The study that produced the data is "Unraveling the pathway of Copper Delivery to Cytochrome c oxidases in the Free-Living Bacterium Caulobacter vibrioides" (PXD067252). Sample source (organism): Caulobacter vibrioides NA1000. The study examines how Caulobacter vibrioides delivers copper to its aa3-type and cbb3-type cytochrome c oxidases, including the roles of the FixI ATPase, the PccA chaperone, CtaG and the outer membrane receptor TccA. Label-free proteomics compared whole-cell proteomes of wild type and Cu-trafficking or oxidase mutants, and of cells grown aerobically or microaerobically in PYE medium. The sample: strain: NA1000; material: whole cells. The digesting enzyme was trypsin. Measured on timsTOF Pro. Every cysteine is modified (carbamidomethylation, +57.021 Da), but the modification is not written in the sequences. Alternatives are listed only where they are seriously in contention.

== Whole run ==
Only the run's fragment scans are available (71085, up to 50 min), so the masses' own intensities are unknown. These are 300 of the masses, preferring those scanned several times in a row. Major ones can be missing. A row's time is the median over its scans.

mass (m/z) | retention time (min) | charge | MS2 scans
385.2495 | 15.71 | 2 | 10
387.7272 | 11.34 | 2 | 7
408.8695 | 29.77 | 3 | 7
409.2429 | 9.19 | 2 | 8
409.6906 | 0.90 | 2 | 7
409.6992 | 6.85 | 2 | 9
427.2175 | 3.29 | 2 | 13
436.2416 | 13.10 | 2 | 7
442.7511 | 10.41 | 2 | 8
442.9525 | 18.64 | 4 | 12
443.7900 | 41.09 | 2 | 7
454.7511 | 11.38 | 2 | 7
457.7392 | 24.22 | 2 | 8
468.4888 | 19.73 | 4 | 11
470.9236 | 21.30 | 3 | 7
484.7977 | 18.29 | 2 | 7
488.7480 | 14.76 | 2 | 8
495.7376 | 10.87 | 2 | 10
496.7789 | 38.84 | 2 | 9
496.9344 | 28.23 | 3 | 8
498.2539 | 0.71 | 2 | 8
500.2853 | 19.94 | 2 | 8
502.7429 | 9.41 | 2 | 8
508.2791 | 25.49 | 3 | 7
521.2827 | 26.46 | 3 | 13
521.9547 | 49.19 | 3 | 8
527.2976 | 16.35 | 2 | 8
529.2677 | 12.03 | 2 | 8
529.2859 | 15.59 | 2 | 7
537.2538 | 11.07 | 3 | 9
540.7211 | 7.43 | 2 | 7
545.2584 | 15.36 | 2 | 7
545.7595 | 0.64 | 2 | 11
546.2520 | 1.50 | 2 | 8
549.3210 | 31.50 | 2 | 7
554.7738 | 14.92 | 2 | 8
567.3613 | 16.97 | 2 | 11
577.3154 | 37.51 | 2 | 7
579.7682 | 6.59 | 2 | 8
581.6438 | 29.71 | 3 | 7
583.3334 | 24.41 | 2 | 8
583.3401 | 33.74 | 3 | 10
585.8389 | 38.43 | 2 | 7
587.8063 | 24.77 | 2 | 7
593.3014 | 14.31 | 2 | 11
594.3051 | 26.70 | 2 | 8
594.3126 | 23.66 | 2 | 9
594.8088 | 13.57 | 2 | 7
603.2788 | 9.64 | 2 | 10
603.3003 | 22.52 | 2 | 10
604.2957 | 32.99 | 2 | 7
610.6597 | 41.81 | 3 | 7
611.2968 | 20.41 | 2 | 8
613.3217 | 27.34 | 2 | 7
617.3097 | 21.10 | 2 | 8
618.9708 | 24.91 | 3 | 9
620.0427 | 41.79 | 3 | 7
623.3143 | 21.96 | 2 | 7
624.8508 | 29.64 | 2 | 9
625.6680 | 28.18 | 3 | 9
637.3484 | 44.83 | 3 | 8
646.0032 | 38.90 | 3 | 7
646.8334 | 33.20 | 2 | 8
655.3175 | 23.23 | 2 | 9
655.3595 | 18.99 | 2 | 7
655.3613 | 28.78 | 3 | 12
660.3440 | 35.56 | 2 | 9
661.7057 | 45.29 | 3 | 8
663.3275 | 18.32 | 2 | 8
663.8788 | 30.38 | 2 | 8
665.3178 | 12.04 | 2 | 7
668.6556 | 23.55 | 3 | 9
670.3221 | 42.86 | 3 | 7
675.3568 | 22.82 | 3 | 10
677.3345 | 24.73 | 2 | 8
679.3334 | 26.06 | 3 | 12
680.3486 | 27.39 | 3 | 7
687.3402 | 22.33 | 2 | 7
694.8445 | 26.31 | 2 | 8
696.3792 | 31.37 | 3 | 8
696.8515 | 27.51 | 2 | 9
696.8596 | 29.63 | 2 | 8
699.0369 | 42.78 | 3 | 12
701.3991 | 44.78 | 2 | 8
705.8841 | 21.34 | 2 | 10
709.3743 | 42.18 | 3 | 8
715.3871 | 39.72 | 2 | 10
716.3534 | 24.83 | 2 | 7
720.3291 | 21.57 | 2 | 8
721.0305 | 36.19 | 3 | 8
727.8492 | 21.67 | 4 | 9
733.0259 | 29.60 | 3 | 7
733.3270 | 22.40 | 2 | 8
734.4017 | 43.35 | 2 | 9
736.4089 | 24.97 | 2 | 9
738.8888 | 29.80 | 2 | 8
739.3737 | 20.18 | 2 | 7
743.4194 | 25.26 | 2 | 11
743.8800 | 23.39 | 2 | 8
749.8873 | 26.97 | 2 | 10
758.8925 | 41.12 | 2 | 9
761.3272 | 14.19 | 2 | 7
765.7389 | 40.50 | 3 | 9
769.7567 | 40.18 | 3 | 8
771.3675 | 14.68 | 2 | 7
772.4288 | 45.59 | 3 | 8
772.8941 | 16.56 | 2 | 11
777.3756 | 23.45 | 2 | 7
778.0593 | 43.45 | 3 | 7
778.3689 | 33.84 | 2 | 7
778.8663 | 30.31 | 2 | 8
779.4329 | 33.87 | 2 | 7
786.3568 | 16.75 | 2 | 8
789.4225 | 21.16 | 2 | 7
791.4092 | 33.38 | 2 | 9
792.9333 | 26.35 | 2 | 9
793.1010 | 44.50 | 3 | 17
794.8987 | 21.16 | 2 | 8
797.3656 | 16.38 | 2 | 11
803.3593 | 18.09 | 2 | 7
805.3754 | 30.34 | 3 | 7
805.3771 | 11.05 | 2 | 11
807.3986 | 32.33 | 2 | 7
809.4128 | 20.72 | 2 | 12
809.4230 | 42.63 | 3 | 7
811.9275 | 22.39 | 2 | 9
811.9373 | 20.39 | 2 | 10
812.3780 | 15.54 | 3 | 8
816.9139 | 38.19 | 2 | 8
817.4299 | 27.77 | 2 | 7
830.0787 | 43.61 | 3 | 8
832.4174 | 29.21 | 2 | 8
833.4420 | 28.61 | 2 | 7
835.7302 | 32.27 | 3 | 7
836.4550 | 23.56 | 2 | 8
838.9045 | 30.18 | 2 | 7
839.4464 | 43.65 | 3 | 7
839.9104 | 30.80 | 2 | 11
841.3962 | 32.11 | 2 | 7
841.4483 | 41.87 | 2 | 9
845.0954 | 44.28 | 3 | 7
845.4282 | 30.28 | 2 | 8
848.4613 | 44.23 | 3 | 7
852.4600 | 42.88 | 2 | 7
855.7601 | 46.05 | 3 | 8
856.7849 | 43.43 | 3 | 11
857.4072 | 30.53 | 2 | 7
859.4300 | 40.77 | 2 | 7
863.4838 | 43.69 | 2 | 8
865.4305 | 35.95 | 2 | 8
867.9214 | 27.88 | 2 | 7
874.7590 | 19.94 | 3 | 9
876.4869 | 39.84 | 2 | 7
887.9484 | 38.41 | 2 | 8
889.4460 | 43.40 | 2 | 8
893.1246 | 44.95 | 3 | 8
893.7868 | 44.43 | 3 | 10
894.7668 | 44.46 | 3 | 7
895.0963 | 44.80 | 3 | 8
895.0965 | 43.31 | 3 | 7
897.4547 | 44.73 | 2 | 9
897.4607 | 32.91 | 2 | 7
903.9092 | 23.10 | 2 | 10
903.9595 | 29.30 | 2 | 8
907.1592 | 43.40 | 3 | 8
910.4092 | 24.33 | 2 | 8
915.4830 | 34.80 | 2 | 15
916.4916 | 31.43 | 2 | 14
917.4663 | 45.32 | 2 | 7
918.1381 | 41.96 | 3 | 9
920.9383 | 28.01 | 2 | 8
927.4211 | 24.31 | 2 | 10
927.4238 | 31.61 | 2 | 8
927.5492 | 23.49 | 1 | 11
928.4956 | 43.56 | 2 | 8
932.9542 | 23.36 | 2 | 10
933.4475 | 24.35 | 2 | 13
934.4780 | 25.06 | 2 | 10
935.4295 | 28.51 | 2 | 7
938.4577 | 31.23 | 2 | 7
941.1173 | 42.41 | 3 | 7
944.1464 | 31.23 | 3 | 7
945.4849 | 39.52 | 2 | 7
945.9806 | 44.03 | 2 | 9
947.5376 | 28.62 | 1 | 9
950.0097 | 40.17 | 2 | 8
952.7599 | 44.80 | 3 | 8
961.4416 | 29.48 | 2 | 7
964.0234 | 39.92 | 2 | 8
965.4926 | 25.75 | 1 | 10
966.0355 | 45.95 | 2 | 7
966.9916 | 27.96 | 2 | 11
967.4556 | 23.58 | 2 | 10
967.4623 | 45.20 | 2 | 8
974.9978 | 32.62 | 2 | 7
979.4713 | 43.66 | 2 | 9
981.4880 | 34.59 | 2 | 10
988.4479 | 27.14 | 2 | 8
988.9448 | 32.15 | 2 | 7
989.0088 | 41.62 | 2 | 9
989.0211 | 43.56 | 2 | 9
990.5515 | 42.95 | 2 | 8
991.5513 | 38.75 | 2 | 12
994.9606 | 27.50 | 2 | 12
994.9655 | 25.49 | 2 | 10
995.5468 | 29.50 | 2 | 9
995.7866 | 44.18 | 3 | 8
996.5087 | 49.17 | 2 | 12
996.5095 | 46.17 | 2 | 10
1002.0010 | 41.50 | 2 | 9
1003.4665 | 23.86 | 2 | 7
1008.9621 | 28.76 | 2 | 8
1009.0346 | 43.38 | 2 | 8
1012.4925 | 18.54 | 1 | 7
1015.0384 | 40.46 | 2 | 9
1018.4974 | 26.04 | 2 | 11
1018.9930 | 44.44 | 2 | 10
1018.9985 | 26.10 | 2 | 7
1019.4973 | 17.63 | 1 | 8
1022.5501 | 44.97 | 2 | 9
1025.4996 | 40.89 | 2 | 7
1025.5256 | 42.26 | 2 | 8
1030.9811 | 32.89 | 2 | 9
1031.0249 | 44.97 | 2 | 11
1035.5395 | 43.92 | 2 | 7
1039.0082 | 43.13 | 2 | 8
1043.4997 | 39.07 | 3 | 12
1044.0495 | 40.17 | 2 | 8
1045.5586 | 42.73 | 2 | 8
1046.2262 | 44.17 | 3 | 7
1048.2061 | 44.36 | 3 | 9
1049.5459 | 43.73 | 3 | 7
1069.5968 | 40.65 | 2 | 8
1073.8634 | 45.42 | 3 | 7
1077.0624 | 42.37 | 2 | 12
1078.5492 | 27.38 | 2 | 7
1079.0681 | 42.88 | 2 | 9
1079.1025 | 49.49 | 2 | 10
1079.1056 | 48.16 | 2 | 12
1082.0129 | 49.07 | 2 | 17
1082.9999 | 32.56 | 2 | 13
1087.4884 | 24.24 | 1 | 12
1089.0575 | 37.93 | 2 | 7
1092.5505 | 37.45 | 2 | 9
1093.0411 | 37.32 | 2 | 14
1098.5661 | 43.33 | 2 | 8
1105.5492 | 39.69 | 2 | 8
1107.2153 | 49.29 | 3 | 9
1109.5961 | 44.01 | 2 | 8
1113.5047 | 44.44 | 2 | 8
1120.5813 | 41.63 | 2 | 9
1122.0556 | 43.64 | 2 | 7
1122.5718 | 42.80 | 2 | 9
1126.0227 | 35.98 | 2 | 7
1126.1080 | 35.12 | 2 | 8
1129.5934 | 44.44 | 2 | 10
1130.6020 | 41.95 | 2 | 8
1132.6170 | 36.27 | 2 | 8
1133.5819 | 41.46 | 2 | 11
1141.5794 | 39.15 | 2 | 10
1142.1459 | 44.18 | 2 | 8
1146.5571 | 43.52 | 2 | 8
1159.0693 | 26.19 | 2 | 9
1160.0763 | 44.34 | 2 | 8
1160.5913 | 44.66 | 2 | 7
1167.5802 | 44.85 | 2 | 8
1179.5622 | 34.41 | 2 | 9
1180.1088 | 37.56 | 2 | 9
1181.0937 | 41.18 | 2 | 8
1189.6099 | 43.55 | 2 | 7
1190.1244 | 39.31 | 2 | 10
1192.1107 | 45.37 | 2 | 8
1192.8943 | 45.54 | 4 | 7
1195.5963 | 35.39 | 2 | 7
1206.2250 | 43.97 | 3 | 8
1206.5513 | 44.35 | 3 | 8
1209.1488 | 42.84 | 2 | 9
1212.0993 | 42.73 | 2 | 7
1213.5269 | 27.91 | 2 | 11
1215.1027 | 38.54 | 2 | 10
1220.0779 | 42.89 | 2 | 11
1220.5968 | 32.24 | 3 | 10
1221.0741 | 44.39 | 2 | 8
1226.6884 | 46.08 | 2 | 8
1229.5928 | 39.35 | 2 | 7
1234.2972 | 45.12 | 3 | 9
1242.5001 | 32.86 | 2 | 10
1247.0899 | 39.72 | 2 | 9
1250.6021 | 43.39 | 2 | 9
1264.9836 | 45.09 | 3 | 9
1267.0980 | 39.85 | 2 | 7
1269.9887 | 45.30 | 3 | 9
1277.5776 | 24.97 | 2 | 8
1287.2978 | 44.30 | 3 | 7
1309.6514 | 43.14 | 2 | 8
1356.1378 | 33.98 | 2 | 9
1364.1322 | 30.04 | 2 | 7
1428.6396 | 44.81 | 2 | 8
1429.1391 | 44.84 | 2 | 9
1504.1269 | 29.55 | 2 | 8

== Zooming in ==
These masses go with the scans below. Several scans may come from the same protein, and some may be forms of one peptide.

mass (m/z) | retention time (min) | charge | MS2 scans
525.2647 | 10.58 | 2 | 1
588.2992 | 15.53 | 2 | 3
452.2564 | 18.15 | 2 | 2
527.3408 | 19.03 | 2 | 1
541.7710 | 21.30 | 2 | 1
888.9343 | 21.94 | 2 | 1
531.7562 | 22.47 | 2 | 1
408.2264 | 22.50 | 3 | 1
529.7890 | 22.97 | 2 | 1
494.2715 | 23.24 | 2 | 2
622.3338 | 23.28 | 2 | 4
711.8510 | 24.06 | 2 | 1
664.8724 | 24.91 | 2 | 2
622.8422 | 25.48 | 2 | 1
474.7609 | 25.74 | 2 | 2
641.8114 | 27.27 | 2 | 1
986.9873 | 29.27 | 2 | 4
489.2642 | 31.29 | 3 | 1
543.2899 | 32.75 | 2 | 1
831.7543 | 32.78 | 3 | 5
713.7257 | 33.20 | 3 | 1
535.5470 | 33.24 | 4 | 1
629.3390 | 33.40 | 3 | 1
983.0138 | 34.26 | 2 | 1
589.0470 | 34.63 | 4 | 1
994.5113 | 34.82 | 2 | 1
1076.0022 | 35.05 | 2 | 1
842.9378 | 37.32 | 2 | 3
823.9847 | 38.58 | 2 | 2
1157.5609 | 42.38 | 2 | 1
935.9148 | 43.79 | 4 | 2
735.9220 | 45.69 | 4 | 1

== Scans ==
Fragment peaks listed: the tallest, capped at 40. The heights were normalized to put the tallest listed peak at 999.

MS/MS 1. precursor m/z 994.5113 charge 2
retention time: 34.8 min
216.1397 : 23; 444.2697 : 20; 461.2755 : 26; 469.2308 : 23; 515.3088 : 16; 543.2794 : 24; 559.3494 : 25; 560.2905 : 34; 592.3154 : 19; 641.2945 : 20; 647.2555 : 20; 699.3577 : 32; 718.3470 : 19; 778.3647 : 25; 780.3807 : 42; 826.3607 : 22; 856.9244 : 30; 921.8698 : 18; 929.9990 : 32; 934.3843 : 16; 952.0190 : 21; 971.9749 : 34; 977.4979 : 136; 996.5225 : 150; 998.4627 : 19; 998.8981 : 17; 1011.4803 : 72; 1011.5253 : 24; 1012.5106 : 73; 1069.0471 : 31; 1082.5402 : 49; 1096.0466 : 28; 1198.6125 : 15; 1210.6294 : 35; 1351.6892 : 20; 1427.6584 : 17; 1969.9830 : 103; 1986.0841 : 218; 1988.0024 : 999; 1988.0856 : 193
Shortlist:
1) FLVMTADKAPAAPDFTHR 0.90
Protein: prephenate dehydratase (CCNA_03028, A0A0H3CAK0)
What each peak is:
560.29  y4
592.32  b5
977.50  b9
1082.54  y10
1198.61  b12-18
1210.63  y11
1988.00  parent

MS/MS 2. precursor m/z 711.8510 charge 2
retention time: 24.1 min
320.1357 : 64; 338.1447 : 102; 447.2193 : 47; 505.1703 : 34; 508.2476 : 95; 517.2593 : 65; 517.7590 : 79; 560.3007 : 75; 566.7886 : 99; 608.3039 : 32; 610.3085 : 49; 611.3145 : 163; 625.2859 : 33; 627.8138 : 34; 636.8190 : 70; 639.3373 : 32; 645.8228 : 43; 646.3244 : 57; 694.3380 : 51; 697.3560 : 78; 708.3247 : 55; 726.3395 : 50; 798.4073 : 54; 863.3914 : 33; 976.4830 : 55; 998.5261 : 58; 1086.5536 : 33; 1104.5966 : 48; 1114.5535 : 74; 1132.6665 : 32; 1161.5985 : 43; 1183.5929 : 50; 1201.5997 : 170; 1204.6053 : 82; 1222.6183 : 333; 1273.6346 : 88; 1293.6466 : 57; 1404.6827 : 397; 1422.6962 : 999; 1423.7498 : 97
Shortlist:
1) EAHSSLTHLGVSAN 0.99
Protein: Acetylornithine deacetylase (CCNA_03746, A0A0H3CFT4)
What each peak is:
320.14  b3-18
338.14  b3
447.22  y5
508.25  b10-18^2
517.26  b10^2
517.76  b10^2 M+1
560.30  y6
566.79  b11^2
610.31  b12^2
625.29  b6
636.82  b13-18^2
645.82  b13^2
646.32  b13^2 M+1
697.36  y7
708.32  b7-18
726.34  b7
798.41  y8
863.39  b8
976.48  b9
998.53  y10
1114.55  b11-18
1201.60  b12-18
1204.61  y12-18
1222.62  y12
1293.65  y13
1422.70  parent

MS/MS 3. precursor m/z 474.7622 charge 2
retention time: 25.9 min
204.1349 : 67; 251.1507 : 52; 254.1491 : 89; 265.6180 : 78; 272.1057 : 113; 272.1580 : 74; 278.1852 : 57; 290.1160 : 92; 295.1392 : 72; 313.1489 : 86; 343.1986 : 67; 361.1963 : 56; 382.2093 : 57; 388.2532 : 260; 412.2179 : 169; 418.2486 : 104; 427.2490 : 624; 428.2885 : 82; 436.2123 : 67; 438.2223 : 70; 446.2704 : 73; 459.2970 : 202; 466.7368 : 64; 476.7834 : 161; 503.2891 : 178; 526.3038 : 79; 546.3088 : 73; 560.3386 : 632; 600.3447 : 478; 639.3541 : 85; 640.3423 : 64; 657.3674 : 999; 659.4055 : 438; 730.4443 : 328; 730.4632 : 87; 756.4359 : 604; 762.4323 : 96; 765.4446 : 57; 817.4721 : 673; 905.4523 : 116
Shortlist:
1) MSAVTAIAGK 0.99
Protein: GumN superfamily protein (CCNA_03815, A0A0H3CEF6)
What each peak is:
204.13  y2
272.11  b3-18
272.16  y6-17^2
290.12  b3
343.20  int AVTA
388.25  y4
459.30  y5
560.34  y6
659.41  y7
730.44  y8
817.47  y9

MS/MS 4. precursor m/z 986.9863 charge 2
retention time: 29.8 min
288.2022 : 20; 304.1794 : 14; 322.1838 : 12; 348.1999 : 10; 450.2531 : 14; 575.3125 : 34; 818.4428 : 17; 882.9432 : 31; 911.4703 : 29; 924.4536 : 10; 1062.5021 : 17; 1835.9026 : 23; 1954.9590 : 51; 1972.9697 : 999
Shortlist:
1) HALGANSFIEDKDTGELR 0.90
Protein: Large ribosomal subunit protein bL32 (rpmF, B8GW65)
What each peak is:
288.20  y2
304.18  b3-18
322.18  b3
575.31  y5
818.44  y7
882.94  y16^2
911.47  b9
1062.50  y9
1835.90  y17
1972.97  parent

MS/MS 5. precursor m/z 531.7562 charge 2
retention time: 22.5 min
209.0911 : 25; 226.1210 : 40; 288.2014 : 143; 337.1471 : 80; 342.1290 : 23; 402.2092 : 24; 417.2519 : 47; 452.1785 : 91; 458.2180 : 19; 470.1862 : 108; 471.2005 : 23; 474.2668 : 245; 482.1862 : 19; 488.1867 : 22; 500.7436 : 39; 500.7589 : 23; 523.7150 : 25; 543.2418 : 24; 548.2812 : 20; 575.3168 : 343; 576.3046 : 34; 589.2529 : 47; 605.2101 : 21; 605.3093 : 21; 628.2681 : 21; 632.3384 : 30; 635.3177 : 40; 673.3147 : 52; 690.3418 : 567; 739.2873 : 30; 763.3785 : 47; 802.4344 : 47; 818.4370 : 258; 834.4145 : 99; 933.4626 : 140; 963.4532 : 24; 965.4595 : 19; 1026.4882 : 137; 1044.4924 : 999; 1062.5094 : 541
Against scan 4, this peptide measures about 910.46 Da lighter. The peaks in common include that scan's y2, y5 and y7.
Shortlist:
1) EDKDTGELR 0.99
Protein: Large ribosomal subunit protein bL32 (rpmF, B8GW65)
What each peak is:
288.20  y2
417.25  y3
470.19  b4-18
474.27  y4
575.32  y5
589.25  b5
673.31  y6-17
690.34  y6
818.44  y7
933.46  y8
1062.51  parent

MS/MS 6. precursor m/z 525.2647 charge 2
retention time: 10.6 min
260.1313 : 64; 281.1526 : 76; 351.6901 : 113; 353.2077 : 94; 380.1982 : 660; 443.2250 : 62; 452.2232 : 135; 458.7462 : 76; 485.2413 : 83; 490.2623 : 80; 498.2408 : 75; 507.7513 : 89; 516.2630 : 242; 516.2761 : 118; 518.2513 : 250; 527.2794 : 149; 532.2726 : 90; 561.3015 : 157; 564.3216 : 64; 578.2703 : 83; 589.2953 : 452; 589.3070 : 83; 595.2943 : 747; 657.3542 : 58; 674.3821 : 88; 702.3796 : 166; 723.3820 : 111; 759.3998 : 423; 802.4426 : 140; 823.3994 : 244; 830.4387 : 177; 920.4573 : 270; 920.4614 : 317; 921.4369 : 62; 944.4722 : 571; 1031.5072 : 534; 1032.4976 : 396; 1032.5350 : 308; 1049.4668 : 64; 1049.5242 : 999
Shortlist:
1) RSHHALGANS 0.99
Protein: Large ribosomal subunit protein bL32 (rpmF, B8GW65)
What each peak is:
351.69  b6^2
353.21  a3
380.20  b7^2
443.23  y5-18
490.26  a4
516.26  parent-18^2
518.25  b4
532.27  y6
561.30  a5
589.30  b5
674.38  a6
702.38  b6
759.40  b7
802.44  a8
830.44  b8
944.47  b9
1049.52  parent

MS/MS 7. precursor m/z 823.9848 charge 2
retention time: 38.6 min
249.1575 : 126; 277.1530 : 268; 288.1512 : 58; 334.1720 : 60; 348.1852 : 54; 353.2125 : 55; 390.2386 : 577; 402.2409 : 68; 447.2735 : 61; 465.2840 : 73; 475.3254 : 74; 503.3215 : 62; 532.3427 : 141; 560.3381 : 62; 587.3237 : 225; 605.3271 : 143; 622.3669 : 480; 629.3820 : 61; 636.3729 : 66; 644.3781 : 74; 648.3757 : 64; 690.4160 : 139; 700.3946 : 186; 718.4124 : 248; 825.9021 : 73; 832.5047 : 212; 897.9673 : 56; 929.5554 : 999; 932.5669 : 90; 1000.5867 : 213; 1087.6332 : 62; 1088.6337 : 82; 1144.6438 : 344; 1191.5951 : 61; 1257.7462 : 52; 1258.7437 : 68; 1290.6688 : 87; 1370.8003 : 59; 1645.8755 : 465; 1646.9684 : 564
Shortlist:
1) LYILGSAPPLPHQLK 0.99
Protein: GumN superfamily protein (CCNA_03815, A0A0H3CEF6)
What each peak is:
249.16  a2
277.15  b2
390.24  b3
465.28  y8^2
475.33  a4
503.32  b4
560.34  b5
622.37  y5
690.42  a7
700.39  b7-18
718.41  b7
832.50  y7
929.56  y8
1000.59  y9
1087.63  y10
1088.63  y10 M+1
1144.64  y11
1257.75  y12
1258.74  y12 M+1
1370.80  y13
1646.97  parent

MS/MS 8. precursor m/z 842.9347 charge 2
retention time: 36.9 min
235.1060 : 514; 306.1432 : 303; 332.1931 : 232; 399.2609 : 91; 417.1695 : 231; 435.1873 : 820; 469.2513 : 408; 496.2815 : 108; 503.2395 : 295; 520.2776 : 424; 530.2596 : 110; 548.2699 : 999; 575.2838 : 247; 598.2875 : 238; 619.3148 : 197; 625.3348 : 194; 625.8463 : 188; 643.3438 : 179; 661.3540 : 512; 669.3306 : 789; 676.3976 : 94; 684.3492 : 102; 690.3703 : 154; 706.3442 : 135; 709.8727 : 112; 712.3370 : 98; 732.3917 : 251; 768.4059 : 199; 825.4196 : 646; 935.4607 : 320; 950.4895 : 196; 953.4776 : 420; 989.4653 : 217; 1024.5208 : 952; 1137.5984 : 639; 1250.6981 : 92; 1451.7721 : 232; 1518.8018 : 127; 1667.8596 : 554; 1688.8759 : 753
Shortlist:
1) SFAEIIAQGVAEHNAK 0.99
Protein: Antitoxin ParD3 (parD3, P0CW74)
What each peak is:
235.11  b2
306.14  b3
332.19  y3
435.19  b4
469.25  y4
520.28  a5
530.26  b5-18
548.27  b5
598.29  y5
625.85  y12^2
643.34  b6-18
661.35  b6
669.33  y6
690.37  y13^2
732.39  b7
768.41  y7
825.42  y8
935.46  y9-18
953.48  y9
1024.52  y10
1137.60  y11

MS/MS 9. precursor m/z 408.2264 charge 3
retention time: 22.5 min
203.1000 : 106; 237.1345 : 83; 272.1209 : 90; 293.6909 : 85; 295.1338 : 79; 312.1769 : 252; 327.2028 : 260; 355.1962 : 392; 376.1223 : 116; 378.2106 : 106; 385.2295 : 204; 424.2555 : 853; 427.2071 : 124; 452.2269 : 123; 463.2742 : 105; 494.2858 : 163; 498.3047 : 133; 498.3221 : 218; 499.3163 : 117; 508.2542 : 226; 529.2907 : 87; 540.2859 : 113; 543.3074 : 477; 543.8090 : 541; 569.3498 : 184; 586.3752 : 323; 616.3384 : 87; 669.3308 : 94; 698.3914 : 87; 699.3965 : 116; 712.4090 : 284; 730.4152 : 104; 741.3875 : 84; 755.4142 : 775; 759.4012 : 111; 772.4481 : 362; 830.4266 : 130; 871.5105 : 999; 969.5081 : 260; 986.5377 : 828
Shortlist:
1) HVDVGEALRAR 0.99
Protein: Ribosome hibernation promoting factor (hpf, A0A0H3CE34)
What each peak is:
237.13  b2
293.69  y5^2
378.21  y7-17^2
385.23  y3-17
498.32  y4-17
508.25  b5
543.31  y10^2
543.81  y10^2 M+1
569.35  y5-17
586.38  y5
698.39  y6-17
755.41  y7-17
772.45  y7
871.51  y8
969.51  y9-17
986.54  y9

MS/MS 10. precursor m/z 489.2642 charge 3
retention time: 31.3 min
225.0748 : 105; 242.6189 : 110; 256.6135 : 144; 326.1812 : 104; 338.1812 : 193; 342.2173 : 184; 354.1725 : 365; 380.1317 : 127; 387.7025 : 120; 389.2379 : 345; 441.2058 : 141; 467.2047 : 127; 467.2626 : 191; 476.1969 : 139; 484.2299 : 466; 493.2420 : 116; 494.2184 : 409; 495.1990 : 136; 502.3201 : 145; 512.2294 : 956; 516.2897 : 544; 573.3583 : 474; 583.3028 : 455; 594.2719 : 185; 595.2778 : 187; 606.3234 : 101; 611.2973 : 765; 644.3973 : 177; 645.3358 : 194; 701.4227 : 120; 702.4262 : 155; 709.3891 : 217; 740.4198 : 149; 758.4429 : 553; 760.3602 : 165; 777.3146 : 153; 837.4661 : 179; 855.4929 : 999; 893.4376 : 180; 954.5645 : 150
Shortlist:
1) CLTHVPGGAALLEK 0.99
Protein: GumN superfamily protein (CCNA_03815, A0A0H3CEF6)
What each peak is:
256.61  b4^2
338.18  int THV
389.24  y3
467.26  int PGGAAL
484.23  a4
494.22  b4-18
502.32  y4
512.23  b4
573.36  y5
583.30  a5
611.30  b5
644.40  y6
701.42  y7
740.42  y8-18
758.44  y8
855.49  y9
893.44  b9
954.56  y10

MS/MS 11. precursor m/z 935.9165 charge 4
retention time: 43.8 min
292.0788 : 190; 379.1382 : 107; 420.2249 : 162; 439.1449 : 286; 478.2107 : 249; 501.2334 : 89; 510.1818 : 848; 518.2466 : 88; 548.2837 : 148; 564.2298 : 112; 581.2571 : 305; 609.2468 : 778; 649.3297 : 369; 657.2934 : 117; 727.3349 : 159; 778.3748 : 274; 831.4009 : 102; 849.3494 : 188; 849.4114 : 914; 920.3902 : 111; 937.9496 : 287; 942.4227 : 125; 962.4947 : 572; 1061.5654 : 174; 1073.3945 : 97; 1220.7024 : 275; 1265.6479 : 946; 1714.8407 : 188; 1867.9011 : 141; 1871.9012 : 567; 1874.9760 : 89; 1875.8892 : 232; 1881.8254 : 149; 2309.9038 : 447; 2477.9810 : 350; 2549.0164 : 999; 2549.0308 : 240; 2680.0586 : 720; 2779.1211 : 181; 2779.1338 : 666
Shortlist:
1) APESDDVDEDWDIEDDHPTGAPAAMVIAETQAAMK 0.90
Protein: Ribosome hibernation promoting factor (hpf, A0A0H3CE34)
What each peak is:
420.22  y4
548.28  y5
649.33  y6
778.37  y7
831.40  y8-18
849.41  y8
962.49  y9
1061.57  y10
1073.39  b10
2309.90  b21
2477.98  b23
2549.02  b24
2680.06  b25
2779.13  b26

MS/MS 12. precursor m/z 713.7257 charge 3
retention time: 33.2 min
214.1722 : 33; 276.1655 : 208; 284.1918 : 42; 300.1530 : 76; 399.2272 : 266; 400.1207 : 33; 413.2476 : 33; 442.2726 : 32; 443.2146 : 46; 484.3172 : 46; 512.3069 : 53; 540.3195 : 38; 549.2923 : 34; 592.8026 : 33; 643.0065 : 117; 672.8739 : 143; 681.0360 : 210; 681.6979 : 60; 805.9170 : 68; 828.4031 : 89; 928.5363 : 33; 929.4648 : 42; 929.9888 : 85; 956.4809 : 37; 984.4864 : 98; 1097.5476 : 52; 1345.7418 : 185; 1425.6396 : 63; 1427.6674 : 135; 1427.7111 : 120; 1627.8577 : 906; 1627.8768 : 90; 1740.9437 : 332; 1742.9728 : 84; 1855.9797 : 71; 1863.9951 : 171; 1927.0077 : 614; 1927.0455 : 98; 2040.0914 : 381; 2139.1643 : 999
Shortlist:
1) VLADIPADKRPTIQVMDTR 0.90
Protein: Peptidyl-prolyl cis-trans isomerase (CCNA_01653, A0A0H3C9Y1)
What each peak is:
276.17  y2
284.19  b3
300.15  int LAD
399.23  b4
512.31  b5
540.32  b10^2
643.01  y17^3
672.87  y11^2
805.92  y14-17^2
1627.86  y14
1740.94  y15
1855.98  y16
1864.00  b17
1927.01  y17
2040.09  y18
2139.16  parent

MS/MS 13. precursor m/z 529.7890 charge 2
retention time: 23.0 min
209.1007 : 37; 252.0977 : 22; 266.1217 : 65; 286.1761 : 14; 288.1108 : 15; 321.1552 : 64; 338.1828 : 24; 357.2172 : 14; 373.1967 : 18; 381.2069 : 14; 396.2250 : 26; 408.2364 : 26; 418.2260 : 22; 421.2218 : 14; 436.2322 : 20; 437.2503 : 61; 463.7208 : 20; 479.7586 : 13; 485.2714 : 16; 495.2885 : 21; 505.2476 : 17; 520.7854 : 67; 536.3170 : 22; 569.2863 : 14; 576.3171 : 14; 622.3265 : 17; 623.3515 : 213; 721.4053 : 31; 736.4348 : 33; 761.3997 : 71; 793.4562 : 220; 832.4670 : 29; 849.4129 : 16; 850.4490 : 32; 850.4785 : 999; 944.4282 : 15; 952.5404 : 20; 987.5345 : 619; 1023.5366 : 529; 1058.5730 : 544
Shortlist:
1) AHGGISVVYR 0.50
2) AHGGLSVVYR 0.50
Mass alone cannot separate the I and L versions.
Protein: Ribosome hibernation promoting factor (hpf, A0A0H3CE34)
What each peak is for the leading candidate:
209.10  b2
266.12  b3
286.18  int SVV
321.16  y2-17
338.18  y2
408.24  a5
418.23  b5-18
436.23  b5
437.25  y3
485.27  y9-18^2
505.25  b6-18
520.79  parent-18^2
536.32  y4
622.33  b7
623.35  y5
721.41  b8
736.43  y6
793.46  y7
832.47  y8-18
850.48  y8
987.53  y9
1058.57  parent

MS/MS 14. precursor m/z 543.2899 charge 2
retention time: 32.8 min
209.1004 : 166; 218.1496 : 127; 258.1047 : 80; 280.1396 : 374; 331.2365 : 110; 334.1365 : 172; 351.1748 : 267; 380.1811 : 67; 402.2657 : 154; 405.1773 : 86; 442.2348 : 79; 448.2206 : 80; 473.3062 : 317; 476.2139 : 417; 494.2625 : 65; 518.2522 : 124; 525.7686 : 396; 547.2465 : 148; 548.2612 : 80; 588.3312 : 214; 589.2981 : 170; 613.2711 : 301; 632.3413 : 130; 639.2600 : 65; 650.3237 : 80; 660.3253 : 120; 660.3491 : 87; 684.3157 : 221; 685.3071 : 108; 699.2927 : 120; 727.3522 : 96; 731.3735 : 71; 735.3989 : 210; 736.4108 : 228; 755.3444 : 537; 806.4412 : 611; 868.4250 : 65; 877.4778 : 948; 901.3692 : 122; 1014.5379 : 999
Shortlist:
1) AHAAFDAALAK 0.99
Protein: Ribosome hibernation promoting factor (hpf, A0A0H3CE34)
What each peak is:
209.10  b2
218.15  y2
280.14  b3
331.24  y3
334.14  int AFD
351.17  b4
402.27  y4
405.18  int AAFD
473.31  y5
588.33  y6
613.27  b6
684.32  b7
727.35  a8
735.40  y7
755.34  b8
806.44  y8
868.43  b9
877.48  y9
1014.54  y10

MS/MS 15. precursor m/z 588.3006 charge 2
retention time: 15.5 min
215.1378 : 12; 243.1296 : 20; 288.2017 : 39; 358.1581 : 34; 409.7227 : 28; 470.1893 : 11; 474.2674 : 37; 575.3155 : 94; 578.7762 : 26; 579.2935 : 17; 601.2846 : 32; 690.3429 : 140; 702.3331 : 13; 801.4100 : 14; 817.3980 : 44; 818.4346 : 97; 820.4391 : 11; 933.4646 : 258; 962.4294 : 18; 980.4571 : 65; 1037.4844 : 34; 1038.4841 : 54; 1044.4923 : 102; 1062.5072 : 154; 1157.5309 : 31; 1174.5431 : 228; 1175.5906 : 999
Against scan 5, the neutral mass is about 113.09 Da heavier. The peaks in common include that scan's y2, y4, y5, y6, y7 and y8. Moved by the same mass: scan 5's b5 to 702.33 (b6 here).
Shortlist:
1) IEDKDTGELR 0.99
Protein: Large ribosomal subunit protein bL32 (rpmF, B8GW65)
What each peak is:
215.14  a2
288.20  y2
358.16  b3
409.72  y7^2
474.27  y4
575.32  y5
579.29  parent-18^2
601.28  b5
690.34  y6
702.33  b6
801.41  y7-17
818.43  y7
933.46  y8
1044.49  y9-18
1062.51  y9
1175.59  parent

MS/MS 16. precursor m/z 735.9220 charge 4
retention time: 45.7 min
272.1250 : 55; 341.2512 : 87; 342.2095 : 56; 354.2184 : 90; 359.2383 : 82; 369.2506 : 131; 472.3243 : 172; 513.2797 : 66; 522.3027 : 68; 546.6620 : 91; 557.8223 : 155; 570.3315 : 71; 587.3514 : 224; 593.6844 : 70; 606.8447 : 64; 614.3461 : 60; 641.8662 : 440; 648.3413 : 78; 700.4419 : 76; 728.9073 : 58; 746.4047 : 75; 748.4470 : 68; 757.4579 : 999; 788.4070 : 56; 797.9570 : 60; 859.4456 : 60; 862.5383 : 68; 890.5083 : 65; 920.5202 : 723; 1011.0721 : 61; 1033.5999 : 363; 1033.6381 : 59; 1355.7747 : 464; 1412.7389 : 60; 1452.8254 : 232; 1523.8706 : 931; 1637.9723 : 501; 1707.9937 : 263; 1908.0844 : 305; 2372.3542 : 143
Shortlist:
1) ALALKPNPTHAAVAPALAAEIYGLDILAR 0.99
Protein: prephenate dehydratase (CCNA_03028, A0A0H3CAK0)
What each peak is:
272.13  int AAE
342.21  y3-17
359.24  y3
369.25  b4
472.32  y4
522.30  b10^2
557.82  b11^2
570.33  y5-17
587.35  y5
593.68  b19^3
700.44  y6
757.46  y7
920.52  y8
1011.07  b21^2
1033.60  y9
1355.77  b14
1452.83  b15
1523.87  b16
1707.99  b18
1908.08  b20

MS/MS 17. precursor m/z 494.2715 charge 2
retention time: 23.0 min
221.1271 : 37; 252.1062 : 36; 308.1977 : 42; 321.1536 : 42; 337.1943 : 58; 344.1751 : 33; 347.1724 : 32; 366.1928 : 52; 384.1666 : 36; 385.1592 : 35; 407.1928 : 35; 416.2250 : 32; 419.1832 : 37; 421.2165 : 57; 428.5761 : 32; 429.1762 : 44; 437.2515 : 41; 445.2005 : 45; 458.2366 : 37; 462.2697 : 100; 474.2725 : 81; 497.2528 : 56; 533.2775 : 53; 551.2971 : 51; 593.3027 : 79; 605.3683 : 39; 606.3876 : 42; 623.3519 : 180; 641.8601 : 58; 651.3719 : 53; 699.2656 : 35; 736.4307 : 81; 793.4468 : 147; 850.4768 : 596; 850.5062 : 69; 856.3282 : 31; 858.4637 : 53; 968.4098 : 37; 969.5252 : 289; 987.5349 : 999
Shortlist:
1) HGGISVVYR 0.50
2) HGGLSVVYR 0.50
Mass alone cannot separate the I and L versions.
Protein: Ribosome hibernation promoting factor (hpf, A0A0H3CE34)
What each peak is for the leading candidate:
252.11  b3
321.15  y2-17
437.25  y3
533.28  b6-18
551.30  b6
623.35  y5
736.43  y6
793.45  y7
850.48  y8
987.53  parent

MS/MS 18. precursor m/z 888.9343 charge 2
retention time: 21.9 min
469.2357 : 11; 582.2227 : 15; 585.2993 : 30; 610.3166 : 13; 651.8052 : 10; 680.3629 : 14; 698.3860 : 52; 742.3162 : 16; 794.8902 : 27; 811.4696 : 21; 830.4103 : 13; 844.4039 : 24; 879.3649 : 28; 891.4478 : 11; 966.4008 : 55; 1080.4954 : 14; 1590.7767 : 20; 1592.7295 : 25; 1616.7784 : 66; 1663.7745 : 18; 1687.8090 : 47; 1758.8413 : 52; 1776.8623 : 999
Shortlist:
1) LASGQQLISHGSGGDAHAA 0.99
Protein: Ribosome hibernation promoting factor (hpf, A0A0H3CE34)
What each peak is:
585.30  b6
610.32  b13-17^2
651.81  y14-18^2
680.36  b7-18
698.39  b7
742.32  y9
811.47  b8
844.40  b18^2
879.36  y10
966.40  y11
1592.73  y17
1616.78  b17
1663.77  y18
1687.81  b18
1776.86  parent

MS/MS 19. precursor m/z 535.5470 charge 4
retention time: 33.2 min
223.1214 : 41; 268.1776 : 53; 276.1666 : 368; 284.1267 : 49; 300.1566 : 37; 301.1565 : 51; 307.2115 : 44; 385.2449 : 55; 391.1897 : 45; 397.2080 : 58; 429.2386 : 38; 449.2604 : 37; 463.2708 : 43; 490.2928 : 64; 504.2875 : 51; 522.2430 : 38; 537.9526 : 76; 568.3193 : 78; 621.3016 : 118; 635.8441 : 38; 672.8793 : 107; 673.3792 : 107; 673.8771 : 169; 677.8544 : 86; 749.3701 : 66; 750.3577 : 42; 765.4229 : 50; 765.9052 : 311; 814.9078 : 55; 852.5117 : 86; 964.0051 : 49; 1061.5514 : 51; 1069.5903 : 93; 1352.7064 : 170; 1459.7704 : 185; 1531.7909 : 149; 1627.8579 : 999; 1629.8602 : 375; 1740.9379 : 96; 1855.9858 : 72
The same neutral mass as scan 12, at another charge and at about the same time. Recurring here: that scan's y2, y11^2, y14, y15 and y16.
Shortlist:
1) VLADIPADKRPTIQVMDTR 0.99
Protein: Peptidyl-prolyl cis-trans isomerase (CCNA_01653, A0A0H3C9Y1)
What each peak is:
276.17  y2
284.13  int PAD
300.16  int LAD
391.19  y3
397.21  int ADIP
568.32  int PADKR
621.30  y5
672.88  y11^2
673.38  y11^2 M+1
673.88  y11^2 M+2
749.37  y6
765.91  y13^2
964.01  y17^2
1459.77  y12
1627.86  y14
1740.94  y15
1855.99  y16

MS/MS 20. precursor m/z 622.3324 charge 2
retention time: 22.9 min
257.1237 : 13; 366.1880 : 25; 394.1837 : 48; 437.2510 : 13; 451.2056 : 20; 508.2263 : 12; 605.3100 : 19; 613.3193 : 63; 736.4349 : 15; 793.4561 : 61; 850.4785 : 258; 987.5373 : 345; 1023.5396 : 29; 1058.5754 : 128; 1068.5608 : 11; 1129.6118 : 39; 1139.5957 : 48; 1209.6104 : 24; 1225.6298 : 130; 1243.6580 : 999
Shortlist:
1) NAAHGGISVVYR 0.65
2) NAAHGGLSVVYR 0.30
Mass alone cannot separate the I and L versions.
Protein: Ribosome hibernation promoting factor (hpf, A0A0H3CE34)
What each peak is for the leading candidate:
257.12  b3
366.19  a4
394.18  b4
437.25  y3
451.21  b5
508.23  b6
736.43  y6
793.46  y7
850.48  y8
987.54  y9
1058.58  y10
1129.61  y11
1243.66  parent

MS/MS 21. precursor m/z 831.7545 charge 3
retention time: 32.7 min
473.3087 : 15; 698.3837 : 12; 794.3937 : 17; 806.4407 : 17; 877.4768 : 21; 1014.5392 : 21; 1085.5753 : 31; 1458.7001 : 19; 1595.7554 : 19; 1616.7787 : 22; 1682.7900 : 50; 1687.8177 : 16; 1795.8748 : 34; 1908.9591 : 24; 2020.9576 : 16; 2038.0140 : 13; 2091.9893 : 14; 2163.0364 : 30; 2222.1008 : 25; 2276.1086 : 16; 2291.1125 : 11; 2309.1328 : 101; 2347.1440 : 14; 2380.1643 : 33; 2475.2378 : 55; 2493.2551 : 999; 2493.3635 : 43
Against scan 18, the neutral mass is about 716.39 Da heavier. Recurring here: that scan's b7, b17 and b18. Moved by the same mass: scan 18's y9 to 1458.70 (y16 here), y10 to 1595.76 (y17 here), y11 to 1682.79 (y18 here), y17 to 2309.13 (y24 here), y18 to 2380.16 (y25 here).
Shortlist:
1) LASGQQLISHGSGGDAHAAFDAALAK 0.99
Protein: Ribosome hibernation promoting factor (hpf, A0A0H3CE34)
What each peak is:
473.31  y5
698.38  b7
806.44  y8
877.48  y9
1014.54  y10
1085.58  y11
1458.70  y16
1595.76  y17
1616.78  b17
1682.79  y18
1687.82  b18
1795.87  y19
1908.96  y20
2020.96  b21
2091.99  b22
2163.04  b23
2222.10  y23
2276.11  b24
2291.11  y24-18
2309.13  y24
2347.14  b25
2380.16  y25
2493.26  parent

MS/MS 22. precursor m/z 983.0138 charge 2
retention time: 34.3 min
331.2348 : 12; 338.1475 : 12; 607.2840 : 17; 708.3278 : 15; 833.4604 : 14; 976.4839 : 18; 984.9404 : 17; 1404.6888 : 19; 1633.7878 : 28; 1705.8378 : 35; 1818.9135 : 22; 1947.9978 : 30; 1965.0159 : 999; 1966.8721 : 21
Shortlist:
1) EAHSSLTHLGVSANMVAIK 0.90
Protein: Acetylornithine deacetylase (CCNA_03746, A0A0H3CFT4)
What each peak is:
331.23  y3
338.15  b3
607.28  b6-18
708.33  b7-18
833.46  y8
976.48  b9
1404.69  b14
1705.84  b17
1818.91  b18
1965.02  parent

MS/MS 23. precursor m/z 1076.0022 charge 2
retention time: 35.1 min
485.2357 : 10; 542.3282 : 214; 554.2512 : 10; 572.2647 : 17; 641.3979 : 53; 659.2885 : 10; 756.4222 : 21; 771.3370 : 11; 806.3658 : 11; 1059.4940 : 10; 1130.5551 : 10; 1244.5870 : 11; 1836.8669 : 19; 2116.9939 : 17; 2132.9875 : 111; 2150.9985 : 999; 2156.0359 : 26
Shortlist:
1) QGELGSSFTNCDVDVPAQVK 0.99
Protein: Peptidyl-prolyl cis-trans isomerase (CCNA_01653, A0A0H3C9Y1)
What each peak is:
485.24  b5
542.33  y5
554.25  b6-18
572.26  b6
641.40  y6
659.29  b7
756.42  y7
806.37  b8
1130.56  y10
1244.59  y11
1836.87  y17
2151.00  parent

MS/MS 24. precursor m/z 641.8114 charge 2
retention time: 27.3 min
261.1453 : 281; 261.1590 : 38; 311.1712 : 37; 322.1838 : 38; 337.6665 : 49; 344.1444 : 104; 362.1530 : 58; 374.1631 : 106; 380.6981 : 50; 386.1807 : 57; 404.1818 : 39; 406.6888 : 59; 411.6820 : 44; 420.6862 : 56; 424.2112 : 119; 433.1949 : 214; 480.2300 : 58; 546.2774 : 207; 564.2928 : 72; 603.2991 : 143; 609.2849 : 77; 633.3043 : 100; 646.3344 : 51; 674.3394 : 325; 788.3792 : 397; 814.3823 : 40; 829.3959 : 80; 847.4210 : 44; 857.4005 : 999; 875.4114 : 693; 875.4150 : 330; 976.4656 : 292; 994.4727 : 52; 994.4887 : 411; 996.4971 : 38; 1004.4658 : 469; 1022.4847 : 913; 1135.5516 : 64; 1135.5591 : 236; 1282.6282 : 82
Shortlist:
1) SHHALGANSFIE 0.99
Protein: Large ribosomal subunit protein bL32 (rpmF, B8GW65)
What each peak is:
261.15  y2
261.16  int FI
337.67  b7^2
344.14  b3-18
362.15  b3
386.18  b8-17^2
433.19  b4
546.28  b5
603.30  b6
609.28  y5
633.30  parent-17^2
674.34  b7
788.38  b8
847.42  a9
857.40  b9-18
875.41  b9
994.49  a10
1004.47  b10-18
1022.48  b10
1135.56  b11

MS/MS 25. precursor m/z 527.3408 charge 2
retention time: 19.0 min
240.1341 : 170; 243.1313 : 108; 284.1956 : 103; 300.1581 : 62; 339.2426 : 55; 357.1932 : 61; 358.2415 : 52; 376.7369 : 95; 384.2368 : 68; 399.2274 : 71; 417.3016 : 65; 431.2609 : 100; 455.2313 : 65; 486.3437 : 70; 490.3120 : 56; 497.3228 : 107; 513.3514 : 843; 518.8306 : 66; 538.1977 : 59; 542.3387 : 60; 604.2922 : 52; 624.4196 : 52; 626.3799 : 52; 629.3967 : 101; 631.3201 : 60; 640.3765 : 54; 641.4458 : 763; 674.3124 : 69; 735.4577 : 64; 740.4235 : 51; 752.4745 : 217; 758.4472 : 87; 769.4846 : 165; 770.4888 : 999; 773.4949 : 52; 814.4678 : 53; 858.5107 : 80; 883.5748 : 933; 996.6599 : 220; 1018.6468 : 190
Shortlist:
1) GLIEKPLKR 0.99
Protein: ExoD-family ABC transport membrane permease (CCNA_03712, A0A0H3CFQ8)
What each peak is:
284.20  b3
513.35  y4
518.83  parent-17^2
624.42  y5-17
641.45  y5
752.47  y6-18
770.49  y6
883.57  y7
996.66  y8

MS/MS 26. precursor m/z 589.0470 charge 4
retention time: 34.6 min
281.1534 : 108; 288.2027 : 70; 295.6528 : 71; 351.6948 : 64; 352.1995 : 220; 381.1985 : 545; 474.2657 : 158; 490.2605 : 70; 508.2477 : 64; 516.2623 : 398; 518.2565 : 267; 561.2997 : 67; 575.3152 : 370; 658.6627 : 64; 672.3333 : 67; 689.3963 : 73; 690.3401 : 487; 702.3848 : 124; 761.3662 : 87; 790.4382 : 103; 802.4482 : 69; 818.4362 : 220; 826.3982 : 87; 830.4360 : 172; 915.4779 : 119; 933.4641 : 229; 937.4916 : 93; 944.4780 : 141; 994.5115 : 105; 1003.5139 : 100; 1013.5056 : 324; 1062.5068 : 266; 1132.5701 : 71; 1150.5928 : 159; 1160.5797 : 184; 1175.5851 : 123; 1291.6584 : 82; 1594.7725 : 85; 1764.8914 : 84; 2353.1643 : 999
Compared with scan 4, this peptide measures about 380.20 Da heavier. Recurring here: that scan's y2, y5, y7 and y9. Shifted by that mass: that scan's b3 to 702.38 (b6 here), b9 to 1291.66 (b12 here).
Shortlist:
1) RSHHALGANSFIEDKDTGELR 0.99
Protein: Large ribosomal subunit protein bL32 (rpmF, B8GW65)
What each peak is:
288.20  y2
351.69  b6^2
381.20  b3
474.27  y4
490.26  a4
516.26  b10^2
518.26  b4
575.32  y5
672.33  y6-18
690.34  y6
702.38  b6
818.44  y7
826.40  y15^2
830.44  b8
933.46  y8
944.48  b9
1013.51  b10-18
1062.51  y9
1160.58  b11-18
1175.59  y10
1291.66  b12
1594.77  y14
1764.89  y16
2353.16  parent

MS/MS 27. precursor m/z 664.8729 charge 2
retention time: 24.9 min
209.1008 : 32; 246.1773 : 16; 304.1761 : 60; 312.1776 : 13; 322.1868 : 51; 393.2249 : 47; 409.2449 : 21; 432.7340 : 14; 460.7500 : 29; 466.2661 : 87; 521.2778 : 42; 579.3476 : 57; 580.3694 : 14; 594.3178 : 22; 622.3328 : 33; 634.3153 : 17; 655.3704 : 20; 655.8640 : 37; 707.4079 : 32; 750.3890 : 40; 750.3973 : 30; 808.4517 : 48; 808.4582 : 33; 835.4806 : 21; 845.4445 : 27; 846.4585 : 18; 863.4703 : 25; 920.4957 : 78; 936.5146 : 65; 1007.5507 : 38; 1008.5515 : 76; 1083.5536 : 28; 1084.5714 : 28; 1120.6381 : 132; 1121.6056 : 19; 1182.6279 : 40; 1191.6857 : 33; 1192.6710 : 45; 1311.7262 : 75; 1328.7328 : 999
Shortlist:
1) HALAQTQLGYVK 0.99
Protein: Nickel-responsive regulator NikR (CCNA_01902, A0A0H3C7P4)
What each peak is:
209.10  b2
246.18  y2
304.18  b3-18
322.19  b3
393.22  b4
409.24  y3
460.75  b9^2
466.27  y4
521.28  b5
579.35  y5
622.33  b6
655.86  parent-18^2
707.41  y6
750.39  b7
808.46  y7
835.48  a8
863.47  b8
920.50  b9
936.51  y8
1007.55  y9
1083.55  b10
1120.64  y10
1182.63  b11
1191.69  y11
1328.73  parent

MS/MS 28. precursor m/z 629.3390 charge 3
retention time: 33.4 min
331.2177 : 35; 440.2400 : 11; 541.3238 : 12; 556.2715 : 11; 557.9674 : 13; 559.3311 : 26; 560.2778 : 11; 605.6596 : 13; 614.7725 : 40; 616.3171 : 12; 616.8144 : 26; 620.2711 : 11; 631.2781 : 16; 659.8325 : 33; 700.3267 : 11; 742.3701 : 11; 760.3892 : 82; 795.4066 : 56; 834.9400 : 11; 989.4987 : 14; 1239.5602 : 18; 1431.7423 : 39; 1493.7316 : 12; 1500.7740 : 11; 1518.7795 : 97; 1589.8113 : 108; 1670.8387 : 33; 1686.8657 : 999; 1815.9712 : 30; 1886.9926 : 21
Shortlist:
1) AKPASLSIELDSDLDRR 0.99
Protein: Orphan antitoxin ParD2 (parD2, Q9A9D4)
What each peak is:
331.22  y2
541.32  y4-18
559.33  y4
605.66  y16^3
616.32  y10^2
659.83  y11^2
795.41  y14^2
989.50  y8
1431.74  y12
1500.77  y13-18
1518.78  y13
1589.81  y14
1686.87  y15

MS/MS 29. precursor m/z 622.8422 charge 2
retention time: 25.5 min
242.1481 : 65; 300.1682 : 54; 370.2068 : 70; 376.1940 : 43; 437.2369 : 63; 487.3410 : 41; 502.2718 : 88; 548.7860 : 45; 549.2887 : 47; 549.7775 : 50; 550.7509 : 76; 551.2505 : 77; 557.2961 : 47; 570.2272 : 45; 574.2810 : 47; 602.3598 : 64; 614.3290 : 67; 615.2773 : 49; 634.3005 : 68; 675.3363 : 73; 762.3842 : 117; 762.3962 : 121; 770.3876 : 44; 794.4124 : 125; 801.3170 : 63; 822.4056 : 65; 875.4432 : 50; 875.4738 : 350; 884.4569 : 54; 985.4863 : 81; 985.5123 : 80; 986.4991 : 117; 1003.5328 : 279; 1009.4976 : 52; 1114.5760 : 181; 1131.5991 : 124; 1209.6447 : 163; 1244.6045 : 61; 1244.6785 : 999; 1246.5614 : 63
Shortlist:
1) LQQLCDALRK 0.99
Protein: Nickel-responsive regulator NikR (CCNA_01902, A0A0H3C7P4)
What each peak is:
242.15  b2
370.21  b3
487.34  y4
502.27  y8^2
557.30  y9-18^2
602.36  y5
614.33  parent-17^2
762.40  y6
875.47  y7
985.51  y8-18
986.50  y8-17
1003.53  y8
1114.58  y9-17
1131.60  y9
1244.68  parent

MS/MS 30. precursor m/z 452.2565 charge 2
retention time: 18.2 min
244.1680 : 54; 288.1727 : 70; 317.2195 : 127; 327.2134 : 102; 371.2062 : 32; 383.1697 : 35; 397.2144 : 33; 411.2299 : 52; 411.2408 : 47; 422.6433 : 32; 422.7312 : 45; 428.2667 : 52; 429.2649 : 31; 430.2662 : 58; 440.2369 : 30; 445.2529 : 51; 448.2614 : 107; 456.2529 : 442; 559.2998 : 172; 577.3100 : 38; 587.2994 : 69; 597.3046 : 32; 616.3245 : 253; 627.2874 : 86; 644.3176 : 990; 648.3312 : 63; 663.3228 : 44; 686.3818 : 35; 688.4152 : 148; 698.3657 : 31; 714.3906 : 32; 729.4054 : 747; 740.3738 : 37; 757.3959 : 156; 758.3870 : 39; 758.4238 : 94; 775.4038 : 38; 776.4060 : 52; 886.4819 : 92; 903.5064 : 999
Shortlist:
1) RVAEMGLK 0.99
Protein: Pyridoxine/pyridoxamine 5'-phosphate oxidase (pdxH, B8H292)
What each peak is:
317.22  y3
327.21  b3
448.26  y4
456.25  b4
559.30  y5-18
577.31  y5
587.30  b5
616.32  a6
627.29  b6-17
644.32  b6
648.33  y6
729.41  y7-18
740.37  b7-17
757.40  b7
903.51  parent

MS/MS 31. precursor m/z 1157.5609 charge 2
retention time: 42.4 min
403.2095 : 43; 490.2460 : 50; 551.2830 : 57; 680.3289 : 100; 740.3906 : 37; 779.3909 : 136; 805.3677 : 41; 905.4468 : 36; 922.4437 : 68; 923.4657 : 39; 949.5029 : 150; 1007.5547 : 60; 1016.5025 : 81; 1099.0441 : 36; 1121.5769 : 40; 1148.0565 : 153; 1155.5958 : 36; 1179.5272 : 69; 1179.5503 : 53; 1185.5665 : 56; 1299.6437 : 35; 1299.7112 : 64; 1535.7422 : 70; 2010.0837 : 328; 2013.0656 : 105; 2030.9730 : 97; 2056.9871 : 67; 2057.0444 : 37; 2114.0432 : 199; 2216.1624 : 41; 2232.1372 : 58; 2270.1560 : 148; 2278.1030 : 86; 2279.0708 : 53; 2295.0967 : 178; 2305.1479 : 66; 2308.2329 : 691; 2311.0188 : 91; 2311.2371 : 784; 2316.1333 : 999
Shortlist:
1) AEGPPVEVGIWYPTDAAASPMR 0.90
Protein: Alpha/beta hydrolase family protein (CCNA_03134, A0A0H3CAU8)
What each peak is:
403.21  y3
490.25  y4
551.28  b6
680.33  b7
779.39  b8
949.50  b10
1016.50  y10
1179.55  y11
1535.74  y14
2057.04  y19
2114.04  y20

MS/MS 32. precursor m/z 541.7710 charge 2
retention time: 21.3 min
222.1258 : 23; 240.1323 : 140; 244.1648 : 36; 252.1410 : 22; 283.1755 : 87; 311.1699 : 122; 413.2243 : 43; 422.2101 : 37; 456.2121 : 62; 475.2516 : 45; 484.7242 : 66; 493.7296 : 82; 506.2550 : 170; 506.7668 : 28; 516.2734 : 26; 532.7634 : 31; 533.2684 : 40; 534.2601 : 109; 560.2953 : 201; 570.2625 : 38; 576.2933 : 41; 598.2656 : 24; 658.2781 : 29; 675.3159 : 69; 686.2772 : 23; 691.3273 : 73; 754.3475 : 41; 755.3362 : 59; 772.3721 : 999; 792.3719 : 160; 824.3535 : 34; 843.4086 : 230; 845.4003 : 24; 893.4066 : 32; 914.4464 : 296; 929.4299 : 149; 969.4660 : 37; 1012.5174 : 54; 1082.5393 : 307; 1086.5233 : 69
Shortlist:
1) APAAPDFTHR 0.99
Protein: prephenate dehydratase (CCNA_03028, A0A0H3CAK0)
What each peak is:
222.13  b3-18
240.13  b3
283.18  a4
311.17  b4
413.22  y3
422.21  y7^2
506.26  y9^2
532.76  parent-18^2
533.27  parent-17^2
560.30  y4
675.32  y5
755.34  y6-17
772.37  y6
843.41  y7
914.45  y8
1082.54  parent

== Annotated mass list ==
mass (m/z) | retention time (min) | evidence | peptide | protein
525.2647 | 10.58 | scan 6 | RSHHALGANS | rpmF
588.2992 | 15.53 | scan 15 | IEDKDTGELR | rpmF
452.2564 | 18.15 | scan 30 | RVAEMGLK | pdxH
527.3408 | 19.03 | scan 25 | GLIEKPLKR | ExoD-family ABC transport membrane permease (A0A0H3CFQ8)
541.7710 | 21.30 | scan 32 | APAAPDFTHR | prephenate dehydratase (A0A0H3CAK0)
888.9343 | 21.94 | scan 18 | LASGQQLISHGSGGDAHAA | hpf
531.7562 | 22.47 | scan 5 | EDKDTGELR | rpmF
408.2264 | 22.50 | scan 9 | HVDVGEALRAR | hpf
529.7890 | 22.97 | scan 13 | AHGGISVVYR (I or L uncertain) | hpf
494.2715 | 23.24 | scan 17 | HGGISVVYR (I or L uncertain) | hpf
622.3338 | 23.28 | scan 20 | NAAHGGISVVYR (I or L uncertain) | hpf
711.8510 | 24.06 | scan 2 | EAHSSLTHLGVSAN | Acetylornithine deacetylase (A0A0H3CFT4)
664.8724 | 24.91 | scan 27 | HALAQTQLGYVK | Nickel-responsive regulator NikR (A0A0H3C7P4)
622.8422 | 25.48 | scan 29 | LQQLCDALRK | Nickel-responsive regulator NikR (A0A0H3C7P4)
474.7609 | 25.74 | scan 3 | MSAVTAIAGK | GumN superfamily protein (A0A0H3CEF6)
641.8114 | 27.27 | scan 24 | SHHALGANSFIE | rpmF
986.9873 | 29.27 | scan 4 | HALGANSFIEDKDTGELR | rpmF
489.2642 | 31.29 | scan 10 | CLTHVPGGAALLEK | GumN superfamily protein (A0A0H3CEF6)
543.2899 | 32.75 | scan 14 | AHAAFDAALAK | hpf
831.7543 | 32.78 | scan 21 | LASGQQLISHGSGGDAHAAFDAALAK | hpf
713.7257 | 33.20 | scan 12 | VLADIPADKRPTIQVMDTR | Peptidyl-prolyl cis-trans isomerase (A0A0H3C9Y1)
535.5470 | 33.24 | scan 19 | VLADIPADKRPTIQVMDTR | Peptidyl-prolyl cis-trans isomerase (A0A0H3C9Y1)
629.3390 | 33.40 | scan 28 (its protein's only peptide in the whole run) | AKPASLSIELDSDLDRR | parD2 (rests on one peptide)
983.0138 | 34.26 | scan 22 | EAHSSLTHLGVSANMVAIK | Acetylornithine deacetylase (A0A0H3CFT4)
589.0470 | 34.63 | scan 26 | RSHHALGANSFIEDKDTGELR | rpmF
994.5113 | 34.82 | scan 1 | FLVMTADKAPAAPDFTHR | prephenate dehydratase (A0A0H3CAK0)
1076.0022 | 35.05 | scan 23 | QGELGSSFTNCDVDVPAQVK | Peptidyl-prolyl cis-trans isomerase (A0A0H3C9Y1)
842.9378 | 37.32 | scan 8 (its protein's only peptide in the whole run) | SFAEIIAQGVAEHNAK | parD3 (rests on one peptide)
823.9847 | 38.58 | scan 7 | LYILGSAPPLPHQLK | GumN superfamily protein (A0A0H3CEF6)
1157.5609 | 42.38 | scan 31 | AEGPPVEVGIWYPTDAAASPMR | Alpha/beta hydrolase family protein (A0A0H3CAU8)
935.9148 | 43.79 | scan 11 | APESDDVDEDWDIEDDHPTGAPAAMVIAETQAAMK | hpf
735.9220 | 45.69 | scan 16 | ALALKPNPTHAAVAPALAAEIYGLDILAR | prephenate dehydratase (A0A0H3CAK0)

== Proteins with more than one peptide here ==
- Scans 1, 16 and 32: 3 peptides of prephenate dehydratase (CCNA_03028, A0A0H3CAK0). These scans cover residues 136-164 and 176-193 of its 283 residues.
- Scans 2 and 22: 2 peptides of Acetylornithine deacetylase (CCNA_03746, A0A0H3CFT4). These scans cover residues 194-212 of its 391 residues.
- Scans 3, 7 and 10: 3 peptides of GumN superfamily protein (CCNA_03815, A0A0H3CEF6). These scans cover residues 61-75, 199-208 and 259-272 of its 322 residues.
- Scans 4, 5, 6, 15, 24 and 26: 6 peptides of Large ribosomal subunit protein bL32 (rpmF, B8GW65). These scans cover residues 17-37 of its 60 residues.
- Scans 9, 11, 13, 14, 17, 18, 20 and 21: 8 peptides of Ribosome hibernation promoting factor (hpf, A0A0H3CE34). These scans cover residues 9-19, 57-82, 116-150 and 173-184 of its 208 residues.
- Scans 12, 19 and 23: 2 peptides of Peptidyl-prolyl cis-trans isomerase (CCNA_01653, A0A0H3C9Y1). These scans cover residues 228-246 and 258-277 of its 277 residues.
- Scans 27 and 29: 2 peptides of Nickel-responsive regulator NikR (CCNA_01902, A0A0H3C7P4). These scans cover residues 79-90 and 118-127 of its 162 residues.